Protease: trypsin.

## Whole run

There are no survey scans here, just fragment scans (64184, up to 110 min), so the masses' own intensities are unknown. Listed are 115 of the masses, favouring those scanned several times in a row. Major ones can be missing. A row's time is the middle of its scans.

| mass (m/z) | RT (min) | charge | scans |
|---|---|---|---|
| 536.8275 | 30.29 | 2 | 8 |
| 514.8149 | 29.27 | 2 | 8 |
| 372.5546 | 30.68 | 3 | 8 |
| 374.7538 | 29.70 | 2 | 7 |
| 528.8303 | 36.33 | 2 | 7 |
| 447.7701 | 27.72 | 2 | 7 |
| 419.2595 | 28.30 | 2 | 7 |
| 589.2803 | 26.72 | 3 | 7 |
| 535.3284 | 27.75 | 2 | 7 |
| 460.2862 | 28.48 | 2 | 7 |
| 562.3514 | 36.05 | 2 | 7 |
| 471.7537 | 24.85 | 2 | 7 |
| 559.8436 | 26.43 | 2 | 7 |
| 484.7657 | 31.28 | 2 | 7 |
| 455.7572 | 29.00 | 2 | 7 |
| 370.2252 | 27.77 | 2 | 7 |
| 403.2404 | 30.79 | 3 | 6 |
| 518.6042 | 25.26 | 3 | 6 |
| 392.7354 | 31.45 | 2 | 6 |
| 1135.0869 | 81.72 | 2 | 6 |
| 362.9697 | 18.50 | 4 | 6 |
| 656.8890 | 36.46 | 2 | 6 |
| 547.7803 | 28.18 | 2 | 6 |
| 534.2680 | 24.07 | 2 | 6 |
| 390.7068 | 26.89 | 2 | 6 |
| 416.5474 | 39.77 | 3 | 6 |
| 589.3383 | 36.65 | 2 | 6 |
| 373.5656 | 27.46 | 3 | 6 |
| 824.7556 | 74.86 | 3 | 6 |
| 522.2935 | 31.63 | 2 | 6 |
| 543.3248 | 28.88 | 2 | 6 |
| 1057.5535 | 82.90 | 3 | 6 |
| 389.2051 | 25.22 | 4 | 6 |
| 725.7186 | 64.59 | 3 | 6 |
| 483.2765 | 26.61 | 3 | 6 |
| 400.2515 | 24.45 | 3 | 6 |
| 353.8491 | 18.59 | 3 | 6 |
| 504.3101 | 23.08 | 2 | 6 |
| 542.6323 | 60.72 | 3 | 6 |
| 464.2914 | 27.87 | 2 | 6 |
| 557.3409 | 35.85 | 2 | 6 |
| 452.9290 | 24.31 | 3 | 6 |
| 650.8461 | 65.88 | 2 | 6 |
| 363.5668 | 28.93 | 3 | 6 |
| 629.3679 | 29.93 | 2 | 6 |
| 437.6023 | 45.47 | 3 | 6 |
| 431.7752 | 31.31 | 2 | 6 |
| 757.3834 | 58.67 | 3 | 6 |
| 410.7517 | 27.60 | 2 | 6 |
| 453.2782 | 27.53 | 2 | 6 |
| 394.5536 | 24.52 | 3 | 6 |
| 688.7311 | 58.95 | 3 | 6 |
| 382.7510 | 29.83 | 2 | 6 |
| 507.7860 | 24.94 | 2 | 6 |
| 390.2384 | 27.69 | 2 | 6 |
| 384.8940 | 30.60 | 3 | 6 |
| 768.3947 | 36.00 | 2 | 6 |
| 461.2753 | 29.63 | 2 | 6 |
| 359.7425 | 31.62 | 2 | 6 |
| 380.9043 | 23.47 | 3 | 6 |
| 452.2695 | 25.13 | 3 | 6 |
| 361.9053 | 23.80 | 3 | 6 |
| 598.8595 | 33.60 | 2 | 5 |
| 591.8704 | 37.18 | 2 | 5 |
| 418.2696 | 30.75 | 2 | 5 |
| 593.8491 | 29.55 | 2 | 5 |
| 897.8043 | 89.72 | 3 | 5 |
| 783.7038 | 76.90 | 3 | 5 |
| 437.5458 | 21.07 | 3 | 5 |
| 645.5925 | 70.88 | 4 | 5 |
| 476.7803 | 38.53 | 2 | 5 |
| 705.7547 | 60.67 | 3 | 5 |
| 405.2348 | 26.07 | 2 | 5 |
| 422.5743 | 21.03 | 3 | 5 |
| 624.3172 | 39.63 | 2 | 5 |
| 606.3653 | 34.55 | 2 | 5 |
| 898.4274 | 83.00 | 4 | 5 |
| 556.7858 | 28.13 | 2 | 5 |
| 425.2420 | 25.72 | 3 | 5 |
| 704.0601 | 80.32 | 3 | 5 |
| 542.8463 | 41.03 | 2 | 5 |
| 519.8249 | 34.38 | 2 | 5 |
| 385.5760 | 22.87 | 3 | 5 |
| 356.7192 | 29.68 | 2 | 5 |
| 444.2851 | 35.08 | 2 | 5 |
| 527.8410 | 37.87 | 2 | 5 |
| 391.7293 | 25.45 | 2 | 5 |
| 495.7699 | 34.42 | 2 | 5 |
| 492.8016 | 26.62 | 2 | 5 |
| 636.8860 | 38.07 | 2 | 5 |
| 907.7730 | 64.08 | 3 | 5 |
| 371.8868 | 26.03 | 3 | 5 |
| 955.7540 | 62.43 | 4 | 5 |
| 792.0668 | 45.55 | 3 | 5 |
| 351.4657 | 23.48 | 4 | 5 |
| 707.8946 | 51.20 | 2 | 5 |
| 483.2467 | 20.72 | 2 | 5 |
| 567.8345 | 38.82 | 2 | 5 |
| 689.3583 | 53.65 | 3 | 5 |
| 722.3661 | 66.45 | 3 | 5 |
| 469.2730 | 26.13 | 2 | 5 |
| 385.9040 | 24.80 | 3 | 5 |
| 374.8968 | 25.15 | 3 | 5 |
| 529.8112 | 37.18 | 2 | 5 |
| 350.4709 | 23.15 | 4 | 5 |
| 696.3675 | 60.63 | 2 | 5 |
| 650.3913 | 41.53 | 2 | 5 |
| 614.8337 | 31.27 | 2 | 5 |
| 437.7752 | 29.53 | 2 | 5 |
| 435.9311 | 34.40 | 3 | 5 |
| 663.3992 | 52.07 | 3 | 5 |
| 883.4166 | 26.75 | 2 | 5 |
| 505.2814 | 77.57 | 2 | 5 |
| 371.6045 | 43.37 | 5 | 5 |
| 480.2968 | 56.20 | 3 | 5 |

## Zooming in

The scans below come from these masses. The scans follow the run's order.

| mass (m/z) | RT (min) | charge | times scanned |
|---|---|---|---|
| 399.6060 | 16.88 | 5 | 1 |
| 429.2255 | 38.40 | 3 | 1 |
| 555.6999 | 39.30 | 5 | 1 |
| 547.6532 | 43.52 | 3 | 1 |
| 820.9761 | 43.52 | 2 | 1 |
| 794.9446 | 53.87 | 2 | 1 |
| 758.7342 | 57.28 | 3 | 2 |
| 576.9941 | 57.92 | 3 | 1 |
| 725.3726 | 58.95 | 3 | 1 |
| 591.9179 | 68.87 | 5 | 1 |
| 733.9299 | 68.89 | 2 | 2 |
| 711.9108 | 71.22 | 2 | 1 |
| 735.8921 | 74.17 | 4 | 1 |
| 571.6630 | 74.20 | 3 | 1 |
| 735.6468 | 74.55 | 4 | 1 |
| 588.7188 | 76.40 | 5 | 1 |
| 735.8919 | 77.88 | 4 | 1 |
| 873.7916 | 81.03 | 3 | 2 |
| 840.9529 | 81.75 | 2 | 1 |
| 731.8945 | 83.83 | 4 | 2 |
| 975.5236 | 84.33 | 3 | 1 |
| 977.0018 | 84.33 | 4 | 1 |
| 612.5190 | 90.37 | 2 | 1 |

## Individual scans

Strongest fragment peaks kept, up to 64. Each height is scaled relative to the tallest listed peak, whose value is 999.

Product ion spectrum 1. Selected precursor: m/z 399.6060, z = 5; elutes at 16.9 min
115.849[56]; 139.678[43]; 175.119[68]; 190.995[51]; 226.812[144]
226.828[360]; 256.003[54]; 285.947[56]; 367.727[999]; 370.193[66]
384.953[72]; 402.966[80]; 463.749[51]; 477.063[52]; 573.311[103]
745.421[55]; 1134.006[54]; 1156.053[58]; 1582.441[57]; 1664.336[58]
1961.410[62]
Peak identities: no ion series assigned
ID: unassigned

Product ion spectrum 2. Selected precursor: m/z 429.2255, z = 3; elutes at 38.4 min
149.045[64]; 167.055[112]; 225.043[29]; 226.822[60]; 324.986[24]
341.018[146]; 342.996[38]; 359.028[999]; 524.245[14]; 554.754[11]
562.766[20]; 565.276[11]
Peak identities: y4+ at 524.25
ID: (tmtpro)-WRDEGYR (about even)

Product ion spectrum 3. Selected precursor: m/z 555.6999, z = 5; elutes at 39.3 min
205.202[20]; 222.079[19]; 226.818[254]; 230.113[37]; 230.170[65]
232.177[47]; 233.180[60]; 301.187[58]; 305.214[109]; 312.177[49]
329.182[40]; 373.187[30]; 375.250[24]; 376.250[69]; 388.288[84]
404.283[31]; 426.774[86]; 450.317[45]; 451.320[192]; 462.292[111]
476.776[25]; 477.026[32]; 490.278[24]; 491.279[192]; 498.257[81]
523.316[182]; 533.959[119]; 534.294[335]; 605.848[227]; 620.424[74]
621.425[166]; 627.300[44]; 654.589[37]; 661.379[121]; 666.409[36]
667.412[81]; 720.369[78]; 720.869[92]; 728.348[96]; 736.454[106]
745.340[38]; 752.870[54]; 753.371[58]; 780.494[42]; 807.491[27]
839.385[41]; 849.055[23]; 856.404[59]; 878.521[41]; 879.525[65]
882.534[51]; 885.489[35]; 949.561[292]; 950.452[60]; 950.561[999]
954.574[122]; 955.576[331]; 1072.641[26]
Peak identities: y2+ at 312.18 | y3+ at 498.26 | y4+ at 627.30 | y5+ at 728.35 | y6+ at 856.40 | b2++ at 426.77 | b3++ at 462.29 | b6++ at 605.85 | y6-NH3+ at 839.39 | intact tag at 305.21
ID: (tmtpro)-DK(tmtpro)ATGEM(ox)K(tmtpro)EQTEWHR (highly likely)

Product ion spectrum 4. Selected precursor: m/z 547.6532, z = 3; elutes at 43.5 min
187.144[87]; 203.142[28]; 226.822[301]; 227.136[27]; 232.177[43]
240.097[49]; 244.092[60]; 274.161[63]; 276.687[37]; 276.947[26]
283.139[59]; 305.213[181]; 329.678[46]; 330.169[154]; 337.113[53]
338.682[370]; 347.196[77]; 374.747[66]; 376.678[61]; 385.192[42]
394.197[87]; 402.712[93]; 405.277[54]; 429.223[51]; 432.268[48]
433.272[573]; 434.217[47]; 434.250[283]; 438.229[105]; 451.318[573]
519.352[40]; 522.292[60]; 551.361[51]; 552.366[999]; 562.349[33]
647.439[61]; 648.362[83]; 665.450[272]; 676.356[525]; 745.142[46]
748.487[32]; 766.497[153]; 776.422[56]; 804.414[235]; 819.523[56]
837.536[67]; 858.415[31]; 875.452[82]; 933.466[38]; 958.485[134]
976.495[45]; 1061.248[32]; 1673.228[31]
Peak identities: y1+ at 451.32 | y2+ at 552.37 | y2++ at 276.69 | y3+ at 665.45 | y4+ at 766.50 | y5+ at 837.54 | b1+ at 433.27 | b3+ at 676.36 | b4+ at 804.41 | b5+ at 875.45 | b6+ at 976.50 | y3-H2O+ at 647.44 | y4-H2O+ at 748.49 | y4-H2O++ at 374.75 | y5-H2O+ at 819.52 | b6-H2O+ at 958.49 | a1+ at 405.28 | a3+ at 648.36 | a4+ at 776.42 | int. NE at 244.09 | intact tag at 305.21
ID: (tmtpro)-QNEQATLTK(tmtpro) (almost certain)

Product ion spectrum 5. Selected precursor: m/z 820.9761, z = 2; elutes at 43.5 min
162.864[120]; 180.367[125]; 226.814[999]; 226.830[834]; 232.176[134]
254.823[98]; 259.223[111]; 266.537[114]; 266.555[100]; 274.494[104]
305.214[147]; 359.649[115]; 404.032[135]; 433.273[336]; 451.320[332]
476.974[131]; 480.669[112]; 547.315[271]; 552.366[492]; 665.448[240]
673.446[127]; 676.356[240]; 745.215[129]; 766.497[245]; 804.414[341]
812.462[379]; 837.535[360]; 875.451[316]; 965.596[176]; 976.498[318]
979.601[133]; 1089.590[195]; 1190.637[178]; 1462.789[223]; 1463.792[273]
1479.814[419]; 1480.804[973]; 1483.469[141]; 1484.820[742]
Same neutral mass as scan 4, in a different charge state and at about the same time. Shared peaks include that scan's b4+, b5+, b6+, y1+, y2+, y3+, y4+ and y5+.
Peak identities: y1+ at 451.32 | y2+ at 552.37 | y3+ at 665.45 | y4+ at 766.50 | y5+ at 837.54 | y6+ at 965.60 | b1+ at 433.27 | b2+ at 547.32 | b3+ at 676.36 | b4+ at 804.41 | b5+ at 875.45 | b6+ at 976.50 | b7+ at 1089.59 | b8+ at 1190.64 | parent-NH3++ at 812.46 | intact tag at 305.21
ID: (tmtpro)-QNEQATLTK(tmtpro) (almost certain)

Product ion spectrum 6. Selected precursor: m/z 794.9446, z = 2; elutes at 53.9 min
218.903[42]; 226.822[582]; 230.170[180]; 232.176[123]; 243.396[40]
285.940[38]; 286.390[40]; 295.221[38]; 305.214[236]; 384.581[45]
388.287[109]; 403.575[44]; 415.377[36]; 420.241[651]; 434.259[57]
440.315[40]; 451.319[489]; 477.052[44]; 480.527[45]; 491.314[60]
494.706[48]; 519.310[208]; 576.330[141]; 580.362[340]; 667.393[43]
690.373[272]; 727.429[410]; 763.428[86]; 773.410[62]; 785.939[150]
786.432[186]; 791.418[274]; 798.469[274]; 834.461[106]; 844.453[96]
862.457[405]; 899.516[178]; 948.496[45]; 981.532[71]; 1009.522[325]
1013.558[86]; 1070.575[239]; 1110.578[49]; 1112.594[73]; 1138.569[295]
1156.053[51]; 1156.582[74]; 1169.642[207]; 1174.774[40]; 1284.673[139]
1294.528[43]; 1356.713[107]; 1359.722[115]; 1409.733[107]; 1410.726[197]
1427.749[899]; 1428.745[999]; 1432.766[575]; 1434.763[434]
Peak identities: y1+ at 451.32 | y2+ at 580.36 | y3+ at 727.43 | y4+ at 798.47 | y5+ at 899.52 | y6+ at 1013.56 | y7+ at 1070.58 | y8+ at 1169.64 | b1+ at 420.24 | b2+ at 519.31 | b3+ at 576.33 | b4+ at 690.37 | b5+ at 791.42 | b6+ at 862.46 | b7+ at 1009.52 | b8+ at 1138.57 | b5-H2O+ at 773.41 | b6-H2O+ at 844.45 | a2+ at 491.31 | a5+ at 763.43 | a6+ at 834.46 | a7+ at 981.53 | a8+ at 1110.58 | parent-H2O++ at 785.94 | parent-NH3++ at 786.43 | intact tag at 305.21
ID: (tmtpro)-DVGNTAFEK(tmtpro) (almost certain)

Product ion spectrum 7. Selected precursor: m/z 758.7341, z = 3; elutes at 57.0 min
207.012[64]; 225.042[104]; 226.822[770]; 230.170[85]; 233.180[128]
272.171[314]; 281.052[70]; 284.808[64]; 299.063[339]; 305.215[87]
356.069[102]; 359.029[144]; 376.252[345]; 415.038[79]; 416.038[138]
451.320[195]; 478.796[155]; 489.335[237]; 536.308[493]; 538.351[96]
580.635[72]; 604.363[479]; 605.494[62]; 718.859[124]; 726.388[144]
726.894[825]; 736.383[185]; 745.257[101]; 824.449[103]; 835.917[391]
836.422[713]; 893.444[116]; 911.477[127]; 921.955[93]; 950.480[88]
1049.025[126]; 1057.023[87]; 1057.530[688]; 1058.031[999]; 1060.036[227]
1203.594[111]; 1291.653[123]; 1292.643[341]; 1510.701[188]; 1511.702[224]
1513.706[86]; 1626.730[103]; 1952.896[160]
Peak identities: y1+ at 451.32 | y2+ at 538.35 | y5++ at 478.80 | y6++ at 536.31 | y11++ at 835.92 | y12++ at 893.44 | b1+ at 376.25 | b2+ at 489.34 | b3+ at 604.36 | b5+ at 824.45 | b8+ at 1203.59 | intact tag at 305.22 | y11++ isotope at 836.42
ID: (tmtpro)-AIN(deam)YGYTDDRVYSK(tmtpro) (almost certain)

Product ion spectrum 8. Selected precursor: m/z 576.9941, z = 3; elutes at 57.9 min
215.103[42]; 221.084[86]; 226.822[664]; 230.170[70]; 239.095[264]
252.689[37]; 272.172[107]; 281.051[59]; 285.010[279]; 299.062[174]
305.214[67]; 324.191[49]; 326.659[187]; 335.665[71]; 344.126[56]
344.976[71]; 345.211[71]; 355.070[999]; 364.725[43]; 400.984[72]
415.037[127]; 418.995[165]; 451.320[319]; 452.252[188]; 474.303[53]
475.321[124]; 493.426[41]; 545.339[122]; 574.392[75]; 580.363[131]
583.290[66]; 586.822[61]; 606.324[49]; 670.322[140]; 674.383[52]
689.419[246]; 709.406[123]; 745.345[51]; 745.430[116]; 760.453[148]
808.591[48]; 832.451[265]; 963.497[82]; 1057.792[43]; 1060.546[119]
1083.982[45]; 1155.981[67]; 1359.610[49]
Peak identities: y1+ at 451.32 | y2+ at 580.36 | y3+ at 709.41 | b2+ at 475.32 | b3+ at 574.39 | b4+ at 689.42 | b5+ at 760.45 | intact tag at 305.21
ID: (tmtpro)-AVVDAM(ox)IEEK(tmtpro) (almost certain)
Likely also present: (tmtpro)-M(ox)MSPMSAEATVVR (3+), giving y4+ at 474.30 | y5+ at 545.34 | b2+ at 583.29 | b3+ at 670.32 | y6+ at 674.38 | y8+ at 832.45 | y9+ at 963.50 | y10+ at 1060.55

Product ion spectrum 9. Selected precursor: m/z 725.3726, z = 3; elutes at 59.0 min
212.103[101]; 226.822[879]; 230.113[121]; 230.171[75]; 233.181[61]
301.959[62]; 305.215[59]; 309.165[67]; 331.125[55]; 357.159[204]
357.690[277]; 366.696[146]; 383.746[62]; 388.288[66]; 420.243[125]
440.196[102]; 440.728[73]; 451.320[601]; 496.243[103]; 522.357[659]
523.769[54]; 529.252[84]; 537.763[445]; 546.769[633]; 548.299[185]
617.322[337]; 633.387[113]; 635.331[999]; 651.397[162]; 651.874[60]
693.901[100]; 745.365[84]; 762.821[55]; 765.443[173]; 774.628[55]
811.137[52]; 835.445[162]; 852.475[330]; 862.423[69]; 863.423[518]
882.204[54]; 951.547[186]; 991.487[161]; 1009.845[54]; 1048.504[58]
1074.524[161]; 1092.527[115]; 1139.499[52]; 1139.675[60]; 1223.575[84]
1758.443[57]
Peak identities: y1+ at 451.32 | y2+ at 522.36 | y3+ at 651.40 | y4+ at 765.44 | y5+ at 852.48 | y6+ at 951.55 | b1+ at 420.24 | b2+ at 548.30 | b3+ at 635.33 | b5+ at 863.42 | b6+ at 991.49 | b7+ at 1092.53 | b8+ at 1223.58 | y3-H2O+ at 633.39 | y5-NH3+ at 835.45 | b3-H2O+ at 617.32 | b7-H2O+ at 1074.52 | int. QT-H2O at 212.10 | int. QT at 230.11 | int. SNE at 331.13 | int. PMQ at 357.16 | intact tag at 305.22
ID: (tmtpro)-DQSPMQTMVSNEAK(tmtpro) (almost certain)

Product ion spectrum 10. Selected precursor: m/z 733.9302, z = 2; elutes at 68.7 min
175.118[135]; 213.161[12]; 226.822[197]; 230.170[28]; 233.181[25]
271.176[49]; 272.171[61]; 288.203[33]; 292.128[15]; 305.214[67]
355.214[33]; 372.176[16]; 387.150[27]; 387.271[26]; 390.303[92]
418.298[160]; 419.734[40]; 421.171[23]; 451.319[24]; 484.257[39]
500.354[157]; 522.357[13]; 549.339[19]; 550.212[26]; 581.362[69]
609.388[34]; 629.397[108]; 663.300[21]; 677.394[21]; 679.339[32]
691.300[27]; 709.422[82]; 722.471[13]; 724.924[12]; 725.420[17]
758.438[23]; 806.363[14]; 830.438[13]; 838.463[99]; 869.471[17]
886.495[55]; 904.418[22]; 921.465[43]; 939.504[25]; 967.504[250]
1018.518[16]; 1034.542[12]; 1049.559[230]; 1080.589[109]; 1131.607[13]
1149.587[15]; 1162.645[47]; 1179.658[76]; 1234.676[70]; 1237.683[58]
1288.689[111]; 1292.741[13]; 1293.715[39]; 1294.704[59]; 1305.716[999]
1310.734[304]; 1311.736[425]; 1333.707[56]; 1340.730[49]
Peak identities: y1+ at 175.12 | y2+ at 288.20 | y3+ at 387.27 | y4+ at 500.35 | y5+ at 629.40 | y6+ at 758.44 | y7+ at 886.50 | y8+ at 1049.56 | b1+ at 418.30 | b2+ at 581.36 | b3+ at 709.42 | b4+ at 838.46 | b5+ at 967.50 | b6+ at 1080.59 | b7+ at 1179.66 | b8+ at 1292.74 | y2-NH3+ at 271.18 | y7-NH3+ at 869.47 | a1+ at 390.30 | a5+ at 939.50 | parent-H2O++ at 724.92 | parent-NH3++ at 725.42 | int. EEI at 372.18 | int. QEE at 387.15 | int. YQE at 421.17 | int. YQEE at 550.21 | intact tag at 305.21
ID: (tmtpro)-IYQEEIVLR (almost certain)

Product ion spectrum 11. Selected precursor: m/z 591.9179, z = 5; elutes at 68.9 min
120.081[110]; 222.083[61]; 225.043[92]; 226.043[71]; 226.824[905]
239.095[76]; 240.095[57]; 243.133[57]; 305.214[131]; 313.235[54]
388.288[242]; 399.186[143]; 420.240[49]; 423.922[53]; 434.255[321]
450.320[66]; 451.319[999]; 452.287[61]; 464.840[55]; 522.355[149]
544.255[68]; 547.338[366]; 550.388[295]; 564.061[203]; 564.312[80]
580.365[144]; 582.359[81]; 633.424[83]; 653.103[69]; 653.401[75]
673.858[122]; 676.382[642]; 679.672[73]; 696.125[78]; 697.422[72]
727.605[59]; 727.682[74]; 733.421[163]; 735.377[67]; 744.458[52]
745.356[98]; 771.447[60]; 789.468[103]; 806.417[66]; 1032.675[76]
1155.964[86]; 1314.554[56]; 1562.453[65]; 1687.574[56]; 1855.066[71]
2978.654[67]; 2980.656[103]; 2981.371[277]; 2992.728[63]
Peak identities: y1+ at 451.32 | y2+ at 550.39 | y3+ at 697.42 | b1+ at 434.26 | b2+ at 547.34 | b3+ at 676.38 | b4+ at 789.47 | b7++ at 733.42 | y3-CH4SO+ at 633.42 | Imm-F at 120.08 | intact tag at 305.21
ID: (tmtpro)-EIELEDK(tmtpro)FENM(ox)GAQM(ox)VK(tmtpro) (almost certain)

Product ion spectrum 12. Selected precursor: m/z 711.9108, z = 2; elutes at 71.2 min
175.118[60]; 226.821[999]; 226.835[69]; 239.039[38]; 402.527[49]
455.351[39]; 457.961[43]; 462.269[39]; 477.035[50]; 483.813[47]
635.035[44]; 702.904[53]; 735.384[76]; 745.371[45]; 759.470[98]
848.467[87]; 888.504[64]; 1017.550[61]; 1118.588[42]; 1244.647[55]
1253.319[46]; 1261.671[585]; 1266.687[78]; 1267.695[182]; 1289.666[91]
Peak identities: y1+ at 175.12 | y4+ at 462.27 | y7+ at 759.47 | y8+ at 888.50 | y9+ at 1017.55 | b4+ at 735.38 | b5+ at 848.47 | parent-H2O++ at 702.90
ID: (tmtpro)-TEEALLSSLR (highly likely)

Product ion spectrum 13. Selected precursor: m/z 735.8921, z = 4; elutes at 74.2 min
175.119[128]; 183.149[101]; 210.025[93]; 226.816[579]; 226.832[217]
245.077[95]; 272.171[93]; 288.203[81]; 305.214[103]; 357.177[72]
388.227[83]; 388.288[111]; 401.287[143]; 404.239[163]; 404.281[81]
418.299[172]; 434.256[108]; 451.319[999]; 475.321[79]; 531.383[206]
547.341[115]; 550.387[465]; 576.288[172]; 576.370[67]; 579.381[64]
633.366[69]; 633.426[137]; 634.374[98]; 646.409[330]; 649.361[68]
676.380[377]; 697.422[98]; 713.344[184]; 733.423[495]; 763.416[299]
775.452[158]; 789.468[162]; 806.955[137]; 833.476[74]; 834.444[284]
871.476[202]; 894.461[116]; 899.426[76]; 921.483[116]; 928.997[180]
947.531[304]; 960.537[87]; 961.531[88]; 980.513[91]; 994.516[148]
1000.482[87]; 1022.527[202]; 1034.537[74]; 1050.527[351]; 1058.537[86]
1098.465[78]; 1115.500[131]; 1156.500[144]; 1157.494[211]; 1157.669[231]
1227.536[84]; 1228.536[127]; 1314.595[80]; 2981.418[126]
Against scan 11, this peptide measures about 15.01 Da lighter. Shared peaks include that scan's b1+, b2+, b3+, b4+, b7++, y1+, y2+ and y3+.
Peak identities: y1+ at 451.32 | y2+ at 550.39 | y3+ at 697.42 | b1+ at 434.26 | b2+ at 547.34 | b3+ at 676.38 | b4+ at 789.47 | b7++ at 733.42 | b8++ at 806.96 | b9++ at 871.48 | b10++ at 929.00 | b11++ at 994.52 | b13++ at 1058.54 | y3-CH4SO+ at 633.43 | intact tag at 305.21
ID: (tmtpro)-EIELEDK(tmtpro)FEN(deam)MGAQM(ox)VK(tmtpro) (highly likely)

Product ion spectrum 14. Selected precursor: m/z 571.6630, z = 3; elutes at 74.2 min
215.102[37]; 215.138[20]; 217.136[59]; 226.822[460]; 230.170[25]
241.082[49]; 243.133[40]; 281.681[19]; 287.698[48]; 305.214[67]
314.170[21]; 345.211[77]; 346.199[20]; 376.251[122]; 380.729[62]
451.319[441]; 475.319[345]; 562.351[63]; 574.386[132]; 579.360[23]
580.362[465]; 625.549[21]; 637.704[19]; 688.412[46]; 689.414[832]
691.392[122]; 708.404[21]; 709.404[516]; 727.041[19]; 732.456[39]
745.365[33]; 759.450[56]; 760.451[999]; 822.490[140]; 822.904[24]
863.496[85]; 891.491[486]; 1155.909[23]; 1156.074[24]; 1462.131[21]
Compared with scan 8, the neutral mass is about 15.99 Da lighter. Recurring here: scan 8's b2+, b3+, b4+, b5+, y1+, y2+ and y3+.
Peak identities: y1+ at 451.32 | y2+ at 580.36 | y3+ at 709.40 | y4+ at 822.49 | b1+ at 376.25 | b2+ at 475.32 | b3+ at 574.39 | b4+ at 689.41 | b5+ at 760.45 | b6+ at 891.49 | y2-H2O+ at 562.35 | y2-H2O++ at 281.68 | y3-H2O+ at 691.39 | y3-H2O++ at 346.20 | a5+ at 732.46 | a6+ at 863.50 | int. VD at 215.10 | int. IE-CO at 215.14 | int. IE at 243.13 | int. VVD at 314.17 | intact tag at 305.21
ID: (tmtpro)-AVVDAMIEEK(tmtpro) (almost certain)

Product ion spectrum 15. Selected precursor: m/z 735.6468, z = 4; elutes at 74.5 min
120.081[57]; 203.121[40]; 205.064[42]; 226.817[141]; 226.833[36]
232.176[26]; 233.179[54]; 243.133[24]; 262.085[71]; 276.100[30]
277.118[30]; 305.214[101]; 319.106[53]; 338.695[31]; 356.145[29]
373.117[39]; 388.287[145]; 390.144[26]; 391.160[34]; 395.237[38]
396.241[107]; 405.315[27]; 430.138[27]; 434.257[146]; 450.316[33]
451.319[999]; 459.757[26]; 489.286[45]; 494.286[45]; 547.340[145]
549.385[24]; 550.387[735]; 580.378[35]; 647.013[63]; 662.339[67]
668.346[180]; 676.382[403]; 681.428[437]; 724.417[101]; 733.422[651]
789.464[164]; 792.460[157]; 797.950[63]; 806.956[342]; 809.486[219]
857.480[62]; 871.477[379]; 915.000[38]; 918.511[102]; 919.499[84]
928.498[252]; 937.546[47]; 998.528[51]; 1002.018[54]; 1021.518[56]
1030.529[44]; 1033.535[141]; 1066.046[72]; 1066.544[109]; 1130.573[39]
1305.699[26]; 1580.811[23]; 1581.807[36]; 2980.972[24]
Compared with scan 11, the neutral mass is about 16.00 Da lighter. Recurring here: that scan's b1+, b2+, b3+, b4+, b7++, y1+ and y2+. Shifted by that mass: scan 11's y3+ to 681.43.
Peak identities: y1+ at 451.32 | y2+ at 550.39 | y3+ at 681.43 | y4+ at 809.49 | y6+ at 937.55 | b1+ at 434.26 | b2+ at 547.34 | b3+ at 676.38 | b4+ at 789.46 | b5+ at 918.51 | b6+ at 1033.54 | b7++ at 733.42 | b8++ at 806.96 | b9++ at 871.48 | b10++ at 928.50 | b11++ at 1002.02 | b12++ at 1030.53 | b13++ at 1066.05 | y4-NH3+ at 792.46 | b7-H2O++ at 724.42 | b8-H2O++ at 797.95 | b10-H2O++ at 919.50 | b12-H2O++ at 1021.52 | int. M(ox)G at 205.06 | int. IE at 243.13 | int. NM(ox) at 262.09 | int. M(ox)GA at 276.10 | int. FE at 277.12 | int. NM(ox)G at 319.11 | int. NM(ox)GA at 390.14 | int. FEN at 391.16 | int. K(tmtpro)F at 580.38 | Imm-F at 120.08 | intact tag at 305.21 | b13++ isotope at 1066.54
ID: (tmtpro)-EIELEDK(tmtpro)FENM(ox)GAQMVK(tmtpro) (almost certain)

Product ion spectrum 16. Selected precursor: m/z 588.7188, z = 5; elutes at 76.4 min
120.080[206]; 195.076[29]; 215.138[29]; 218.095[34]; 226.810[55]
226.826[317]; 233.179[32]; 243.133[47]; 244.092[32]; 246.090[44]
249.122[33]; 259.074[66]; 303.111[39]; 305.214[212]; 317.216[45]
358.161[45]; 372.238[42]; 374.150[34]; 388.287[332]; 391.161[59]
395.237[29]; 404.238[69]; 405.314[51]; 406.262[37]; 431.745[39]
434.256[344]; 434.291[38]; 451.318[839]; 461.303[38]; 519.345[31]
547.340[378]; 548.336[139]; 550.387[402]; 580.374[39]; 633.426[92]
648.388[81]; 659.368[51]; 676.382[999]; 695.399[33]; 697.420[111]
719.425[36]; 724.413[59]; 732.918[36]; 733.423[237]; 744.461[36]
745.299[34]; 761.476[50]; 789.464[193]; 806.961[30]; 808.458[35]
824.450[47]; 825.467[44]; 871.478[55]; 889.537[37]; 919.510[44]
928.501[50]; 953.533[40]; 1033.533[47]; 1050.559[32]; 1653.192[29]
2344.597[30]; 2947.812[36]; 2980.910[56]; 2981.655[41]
Same neutral mass as scan 15, at another charge, but 2 min later. A modification may sit on another residue here, which would move the fragments between the two sites. Recurring here: scan 15's b4+, b6+, b7++, b8++, b9++, b10++, y1+ and y2+.
Peak identities: y1+ at 451.32 | y2+ at 550.39 | y3+ at 697.42 | y6+ at 953.53 | b1+ at 434.26 | b2+ at 547.34 | b3+ at 676.38 | b4+ at 789.46 | b6+ at 1033.53 | b7++ at 733.42 | b8++ at 806.96 | b9++ at 871.48 | b10++ at 928.50 | y1-NH3+ at 434.29 | y3-CH4SO+ at 633.43 | y4-NH3+ at 808.46 | y6-CH4SO+ at 889.54 | b7-H2O++ at 724.41 | a1+ at 406.26 | a2+ at 519.35 | a3+ at 648.39 | int. IE-CO at 215.14 | int. NM-CO at 218.10 | int. IE at 243.13 | int. EN at 244.09 | int. NM at 246.09 | int. NMG at 303.11 | int. LED at 358.16 | int. NMGA at 374.15 | int. FEN at 391.16 | int. DK(tmtpro) at 548.34 | int. K(tmtpro)F at 580.37 | int. DK(tmtpro)F at 695.40 | int. EDK(tmtpro)F at 824.45 | Imm-F at 120.08 | intact tag at 305.21
ID: (tmtpro)-EIELEDK(tmtpro)FENMGAQM(ox)VK(tmtpro) (almost certain)

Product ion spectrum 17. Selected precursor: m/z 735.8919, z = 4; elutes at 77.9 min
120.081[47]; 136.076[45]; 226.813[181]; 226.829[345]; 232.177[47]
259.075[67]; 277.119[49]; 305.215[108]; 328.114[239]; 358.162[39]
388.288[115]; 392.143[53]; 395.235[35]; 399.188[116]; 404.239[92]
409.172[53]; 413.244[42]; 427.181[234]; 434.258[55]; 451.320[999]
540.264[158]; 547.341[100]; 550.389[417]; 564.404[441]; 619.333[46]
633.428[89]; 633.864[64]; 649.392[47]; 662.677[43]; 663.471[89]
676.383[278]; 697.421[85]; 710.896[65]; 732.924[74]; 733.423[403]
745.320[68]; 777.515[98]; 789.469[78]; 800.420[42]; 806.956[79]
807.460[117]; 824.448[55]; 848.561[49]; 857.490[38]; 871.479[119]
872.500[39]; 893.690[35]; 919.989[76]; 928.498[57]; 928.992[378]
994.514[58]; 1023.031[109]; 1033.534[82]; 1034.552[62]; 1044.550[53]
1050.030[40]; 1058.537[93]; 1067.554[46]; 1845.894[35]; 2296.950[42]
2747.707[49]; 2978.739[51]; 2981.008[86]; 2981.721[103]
Same precursor as scan 13, but 4 min later. Shared peaks include that scan's b8++, b9++, b10++, b11++, b13++, y1+, y2+ and y3+.
Peak identities: y1+ at 451.32 | y2+ at 550.39 | y3+ at 697.42 | y4++ at 413.24 | b1+ at 434.26 | b2+ at 547.34 | b3+ at 676.38 | b4+ at 789.47 | b6+ at 1033.53 | b7++ at 733.42 | b8++ at 806.96 | b9++ at 871.48 | b10++ at 928.99 | b11++ at 994.51 | b12++ at 1023.03 | b13++ at 1058.54 | y3-CH4SO+ at 633.43 | y7-NH3+ at 1067.55 | b10-H2O++ at 919.99 | b13-NH3++ at 1050.03 | int. FE at 277.12 | int. LED at 358.16 | int. FEN(deam) at 392.14 | int. EDK(tmtpro)F at 824.45 | Imm-F at 120.08 | intact tag at 305.22 | b8++ isotope at 807.46
ID: (tmtpro)-EIELEDK(tmtpro)FEN(deam)MGAQM(ox)VK(tmtpro) (highly likely)

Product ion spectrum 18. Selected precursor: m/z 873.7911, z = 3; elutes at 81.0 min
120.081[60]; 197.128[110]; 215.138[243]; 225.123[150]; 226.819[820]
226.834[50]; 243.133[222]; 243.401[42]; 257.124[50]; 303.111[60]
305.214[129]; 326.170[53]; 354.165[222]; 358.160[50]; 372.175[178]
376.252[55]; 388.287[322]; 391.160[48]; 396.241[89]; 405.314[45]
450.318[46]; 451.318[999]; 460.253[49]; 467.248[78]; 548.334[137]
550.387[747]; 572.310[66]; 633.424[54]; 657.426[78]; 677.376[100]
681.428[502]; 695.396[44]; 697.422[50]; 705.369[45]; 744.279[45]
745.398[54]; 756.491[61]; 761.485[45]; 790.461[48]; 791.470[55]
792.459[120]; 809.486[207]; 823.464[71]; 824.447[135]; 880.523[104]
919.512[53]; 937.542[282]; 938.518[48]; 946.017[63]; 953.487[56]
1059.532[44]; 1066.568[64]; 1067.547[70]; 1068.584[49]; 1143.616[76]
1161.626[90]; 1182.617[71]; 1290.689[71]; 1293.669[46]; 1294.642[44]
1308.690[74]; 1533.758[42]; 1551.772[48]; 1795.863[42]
Relative to scan 15, this peptide measures about 320.21 Da lighter. Shared peaks include that scan's y1+, y2+, y3+, y4+ and y6+.
Peak identities: y1+ at 451.32 | y2+ at 550.39 | y3+ at 681.43 | y4+ at 809.49 | y5+ at 880.52 | y6+ at 937.54 | y7+ at 1068.58 | y8+ at 1182.62 | y11++ at 946.02 | b2+ at 243.13 | b3+ at 372.18 | b7+ at 1161.63 | b8+ at 1308.69 | b10+ at 1551.77 | y4-H2O+ at 791.47 | y4-NH3+ at 792.46 | y9-H2O+ at 1293.67 | y9-NH3+ at 1294.64 | y13-NH3++ at 1059.53 | b2-H2O+ at 225.12 | b3-H2O+ at 354.17 | b4-H2O+ at 467.25 | b7-H2O+ at 1143.62 | b7-H2O++ at 572.31 | b8-H2O+ at 1290.69 | b10-H2O+ at 1533.76 | a2+ at 215.14 | int. GAQ at 257.12 | int. NMG at 303.11 | int. LED at 358.16 | int. FEN at 391.16 | int. DK(tmtpro) at 548.33 | int. EDK(tmtpro) at 677.38 | int. LEDK(tmtpro) at 790.46 | int. K(tmtpro)FEN at 823.46 | int. EDK(tmtpro)F at 824.45 | Imm-F at 120.08 | intact tag at 305.21
ID: EIELEDK(tmtpro)FENMGAQMVK(tmtpro) (almost certain)

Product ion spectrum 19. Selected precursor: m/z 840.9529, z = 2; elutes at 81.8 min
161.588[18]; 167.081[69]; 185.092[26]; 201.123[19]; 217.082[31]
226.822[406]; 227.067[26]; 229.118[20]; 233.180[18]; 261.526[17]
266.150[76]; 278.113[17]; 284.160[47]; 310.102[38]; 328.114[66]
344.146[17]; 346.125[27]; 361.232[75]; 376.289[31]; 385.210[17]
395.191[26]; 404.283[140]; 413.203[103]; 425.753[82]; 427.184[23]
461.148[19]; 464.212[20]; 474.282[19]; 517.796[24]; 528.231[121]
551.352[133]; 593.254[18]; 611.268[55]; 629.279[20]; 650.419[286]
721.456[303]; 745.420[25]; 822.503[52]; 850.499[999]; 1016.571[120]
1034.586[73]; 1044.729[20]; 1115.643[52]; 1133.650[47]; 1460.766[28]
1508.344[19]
Peak identities: b1+ at 404.28 | b2+ at 551.35 | b3+ at 650.42 | b4+ at 721.46 | b5+ at 850.50 | b7+ at 1034.59 | b8+ at 1133.65 | b7-H2O+ at 1016.57 | b8-H2O+ at 1115.64 | b11-H2O+ at 1460.77 | a1+ at 376.29 | a5+ at 822.50 | int. PS-H2O at 167.08 | int. PS at 185.09 | int. VE-CO at 201.12 | int. DT at 217.08 | int. VE at 229.12 | int. PSV-H2O at 266.15 | int. PSV at 284.16 | int. EDT-H2O at 328.11 | int. VED at 344.15 | int. EDT at 346.13 | int. EPSV at 413.20 | int. PSVED at 528.23 | int. PSVEDT at 629.28
ID: (tmtpro)-VFVAEPSVEDTIA (almost certain)

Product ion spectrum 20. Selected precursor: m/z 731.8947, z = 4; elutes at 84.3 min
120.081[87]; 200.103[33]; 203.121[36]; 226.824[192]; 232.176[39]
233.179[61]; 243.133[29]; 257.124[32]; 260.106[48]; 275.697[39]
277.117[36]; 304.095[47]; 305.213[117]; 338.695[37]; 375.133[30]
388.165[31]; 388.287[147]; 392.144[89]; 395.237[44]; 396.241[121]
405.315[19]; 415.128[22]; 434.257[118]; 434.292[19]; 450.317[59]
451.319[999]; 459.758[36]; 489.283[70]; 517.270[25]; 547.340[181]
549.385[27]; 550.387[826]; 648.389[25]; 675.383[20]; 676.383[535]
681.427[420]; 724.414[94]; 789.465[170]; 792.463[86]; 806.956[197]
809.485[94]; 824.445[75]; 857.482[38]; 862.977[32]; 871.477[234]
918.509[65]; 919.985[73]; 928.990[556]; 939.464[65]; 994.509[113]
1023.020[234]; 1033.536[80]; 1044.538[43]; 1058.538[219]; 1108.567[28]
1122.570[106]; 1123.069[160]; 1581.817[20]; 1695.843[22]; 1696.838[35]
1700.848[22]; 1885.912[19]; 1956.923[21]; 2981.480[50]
Relative to scan 17, the neutral mass is about 15.99 Da lighter. Recurring here: scan 17's b8++, b9++, b10++, b11++, b12++, b13++, y1+ and y2+. Moved by the same mass: scan 17's y3+ to 681.43.
Peak identities: y1+ at 451.32 | y2+ at 550.39 | y2++ at 275.70 | y3+ at 681.43 | y4+ at 809.49 | b1+ at 434.26 | b2+ at 547.34 | b3+ at 676.38 | b4+ at 789.47 | b5+ at 918.51 | b6+ at 1033.54 | b8++ at 806.96 | b9++ at 871.48 | b10++ at 928.99 | b11++ at 994.51 | b12++ at 1023.02 | b13++ at 1058.54 | b14++ at 1122.57 | y1-NH3+ at 434.29 | y4-NH3+ at 792.46 | b7-H2O++ at 724.41 | b10-H2O++ at 919.99 | a3+ at 648.39 | int. AQ at 200.10 | int. IE at 243.13 | int. GAQ at 257.12 | int. QM at 260.11 | int. FE at 277.12 | int. N(deam)MG at 304.10 | int. N(deam)MGA at 375.13 | int. MGAQ at 388.17 | int. FEN(deam) at 392.14 | int. EDK(tmtpro)F at 824.45 | Imm-F at 120.08 | intact tag at 305.21 | b14++ isotope at 1123.07
ID: (tmtpro)-EIELEDK(tmtpro)FEN(deam)MGAQMVK(tmtpro) (almost certain)

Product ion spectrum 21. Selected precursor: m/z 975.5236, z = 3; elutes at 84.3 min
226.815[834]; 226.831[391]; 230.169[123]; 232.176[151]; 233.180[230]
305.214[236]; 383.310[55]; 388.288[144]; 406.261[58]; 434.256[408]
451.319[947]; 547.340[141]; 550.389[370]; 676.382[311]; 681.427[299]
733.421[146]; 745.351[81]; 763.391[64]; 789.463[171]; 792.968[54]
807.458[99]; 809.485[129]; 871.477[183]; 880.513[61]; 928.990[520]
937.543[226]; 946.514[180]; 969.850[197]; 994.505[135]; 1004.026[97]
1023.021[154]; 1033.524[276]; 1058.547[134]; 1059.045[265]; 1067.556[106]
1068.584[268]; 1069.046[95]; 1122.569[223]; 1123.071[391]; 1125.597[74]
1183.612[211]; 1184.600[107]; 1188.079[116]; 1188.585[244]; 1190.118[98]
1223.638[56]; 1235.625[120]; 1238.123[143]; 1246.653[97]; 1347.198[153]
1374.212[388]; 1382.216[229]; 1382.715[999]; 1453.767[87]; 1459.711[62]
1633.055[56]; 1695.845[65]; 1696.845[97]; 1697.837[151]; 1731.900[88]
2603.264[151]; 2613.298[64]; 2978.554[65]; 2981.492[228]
The same neutral mass as scan 20, at another charge and at about the same time. Recurring here: scan 20's b11++, b12++, b13++, b14++, y1+, y2+, y3+ and y4+.
Peak identities: y1+ at 451.32 | y2+ at 550.39 | y3+ at 681.43 | y4+ at 809.49 | y6+ at 937.54 | y7+ at 1068.58 | y8+ at 1183.61 | y10+ at 1459.71 | y11++ at 946.51 | y12++ at 1004.03 | b1+ at 434.26 | b2+ at 547.34 | b3+ at 676.38 | b4+ at 789.46 | b7++ at 733.42 | b9++ at 871.48 | b10++ at 928.99 | b11++ at 994.51 | b12++ at 1023.02 | b13++ at 1058.55 | b14++ at 1122.57 | b15++ at 1188.08 | a1+ at 406.26 | parent-NH3+++ at 969.85 | intact tag at 305.21 | b13++ isotope at 1059.05 | b14++ isotope at 1123.07 | b15++ isotope at 1188.59
ID: (tmtpro)-EIELEDK(tmtpro)FEN(deam)MGAQMVK(tmtpro) (almost certain)

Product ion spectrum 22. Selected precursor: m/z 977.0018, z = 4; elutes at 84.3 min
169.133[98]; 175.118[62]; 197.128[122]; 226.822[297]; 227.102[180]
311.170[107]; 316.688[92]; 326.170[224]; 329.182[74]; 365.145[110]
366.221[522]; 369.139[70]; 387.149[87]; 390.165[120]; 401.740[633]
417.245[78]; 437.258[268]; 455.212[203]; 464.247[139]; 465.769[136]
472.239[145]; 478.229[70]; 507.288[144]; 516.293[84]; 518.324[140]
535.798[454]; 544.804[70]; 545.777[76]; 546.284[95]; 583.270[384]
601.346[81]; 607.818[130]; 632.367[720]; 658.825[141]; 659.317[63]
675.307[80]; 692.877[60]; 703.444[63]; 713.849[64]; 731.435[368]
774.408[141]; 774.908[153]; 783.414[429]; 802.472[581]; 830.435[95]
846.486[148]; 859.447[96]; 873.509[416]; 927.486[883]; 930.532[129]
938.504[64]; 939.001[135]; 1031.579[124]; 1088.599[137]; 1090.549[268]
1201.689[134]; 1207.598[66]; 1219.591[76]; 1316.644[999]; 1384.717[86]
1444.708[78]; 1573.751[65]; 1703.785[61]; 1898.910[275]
Peak identities: y1+ at 175.12 | y3+ at 417.25 | y4+ at 546.28 | y7+ at 830.44 | y8+ at 927.49 | y8++ at 464.25 | y9+ at 1090.55 | y9++ at 545.78 | y10+ at 1219.59 | y11+ at 1316.64 | y11++ at 658.83 | y12+ at 1444.71 | y13+ at 1573.75 | y16+ at 1898.91 | b3+ at 518.32 | b4+ at 632.37 | b5+ at 731.44 | b6+ at 802.47 | b7+ at 873.51 | b8+ at 930.53 | b9+ at 1031.58 | b10+ at 1088.60 | b11+ at 1201.69 | y12-H2O++ at 713.85 | a5+ at 703.44 | int. PV-CO at 169.13 | int. PV at 197.13 | int. PE at 227.10 | int. INT-H2O at 311.17 | int. PVE at 326.17 | int. INT at 329.18 | int. SNY at 365.15 | int. EEQ-H2O at 369.14 | int. EEQ at 387.15 | int. PEY at 390.17 | int. PVEE at 455.21 | int. ISNY at 478.23 | int. PVEEQ at 583.27
ID: (tmtpro)-GGVNVAAGTGISNYINTIPVEEQPEYPGNLELER (almost certain)

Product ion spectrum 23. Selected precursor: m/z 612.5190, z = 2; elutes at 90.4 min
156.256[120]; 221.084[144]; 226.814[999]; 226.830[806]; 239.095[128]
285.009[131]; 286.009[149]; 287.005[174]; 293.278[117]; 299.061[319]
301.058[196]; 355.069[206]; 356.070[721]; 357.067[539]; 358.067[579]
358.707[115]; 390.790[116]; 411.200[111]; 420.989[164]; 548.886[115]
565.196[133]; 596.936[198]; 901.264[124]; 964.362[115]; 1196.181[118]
Peak identities: no ion series assigned
ID: no reliable match

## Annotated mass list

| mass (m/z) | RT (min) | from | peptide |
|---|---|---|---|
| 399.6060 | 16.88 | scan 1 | unlabelled |
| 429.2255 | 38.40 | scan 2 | (tmtpro)-WRDEGYR (uncertain) |
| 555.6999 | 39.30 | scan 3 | (tmtpro)-DK(tmtpro)ATGEM(ox)K(tmtpro)EQTEWHR |
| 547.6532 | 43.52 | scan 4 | (tmtpro)-QNEQATLTK(tmtpro) |
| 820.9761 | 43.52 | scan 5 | (tmtpro)-QNEQATLTK(tmtpro) |
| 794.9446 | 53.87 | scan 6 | (tmtpro)-DVGNTAFEK(tmtpro) |
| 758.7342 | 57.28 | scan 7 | (tmtpro)-AIN(deam)YGYTDDRVYSK(tmtpro) |
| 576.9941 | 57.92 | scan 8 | (tmtpro)-AVVDAM(ox)IEEK(tmtpro) |
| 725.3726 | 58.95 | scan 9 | (tmtpro)-DQSPMQTMVSNEAK(tmtpro) |
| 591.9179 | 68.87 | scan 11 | (tmtpro)-EIELEDK(tmtpro)FENM(ox)GAQM(ox)VK(tmtpro) |
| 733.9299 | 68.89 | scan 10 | (tmtpro)-IYQEEIVLR |
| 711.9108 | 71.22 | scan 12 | (tmtpro)-TEEALLSSLR |
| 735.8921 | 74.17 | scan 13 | (tmtpro)-EIELEDK(tmtpro)FEN(deam)MGAQM(ox)VK(tmtpro) |
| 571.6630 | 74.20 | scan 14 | (tmtpro)-AVVDAMIEEK(tmtpro) |
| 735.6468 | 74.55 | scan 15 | (tmtpro)-EIELEDK(tmtpro)FENM(ox)GAQMVK(tmtpro) |
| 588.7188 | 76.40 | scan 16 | (tmtpro)-EIELEDK(tmtpro)FENMGAQM(ox)VK(tmtpro) |
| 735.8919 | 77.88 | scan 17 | (tmtpro)-EIELEDK(tmtpro)FEN(deam)MGAQM(ox)VK(tmtpro) |
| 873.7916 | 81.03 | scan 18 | EIELEDK(tmtpro)FENMGAQMVK(tmtpro) |
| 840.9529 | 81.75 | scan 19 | (tmtpro)-VFVAEPSVEDTIA |
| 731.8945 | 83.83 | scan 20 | (tmtpro)-EIELEDK(tmtpro)FEN(deam)MGAQMVK(tmtpro) |
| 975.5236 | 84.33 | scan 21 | (tmtpro)-EIELEDK(tmtpro)FEN(deam)MGAQMVK(tmtpro) |
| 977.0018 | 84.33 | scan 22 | (tmtpro)-GGVNVAAGTGISNYINTIPVEEQPEYPGNLELER |
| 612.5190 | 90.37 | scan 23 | unlabelled |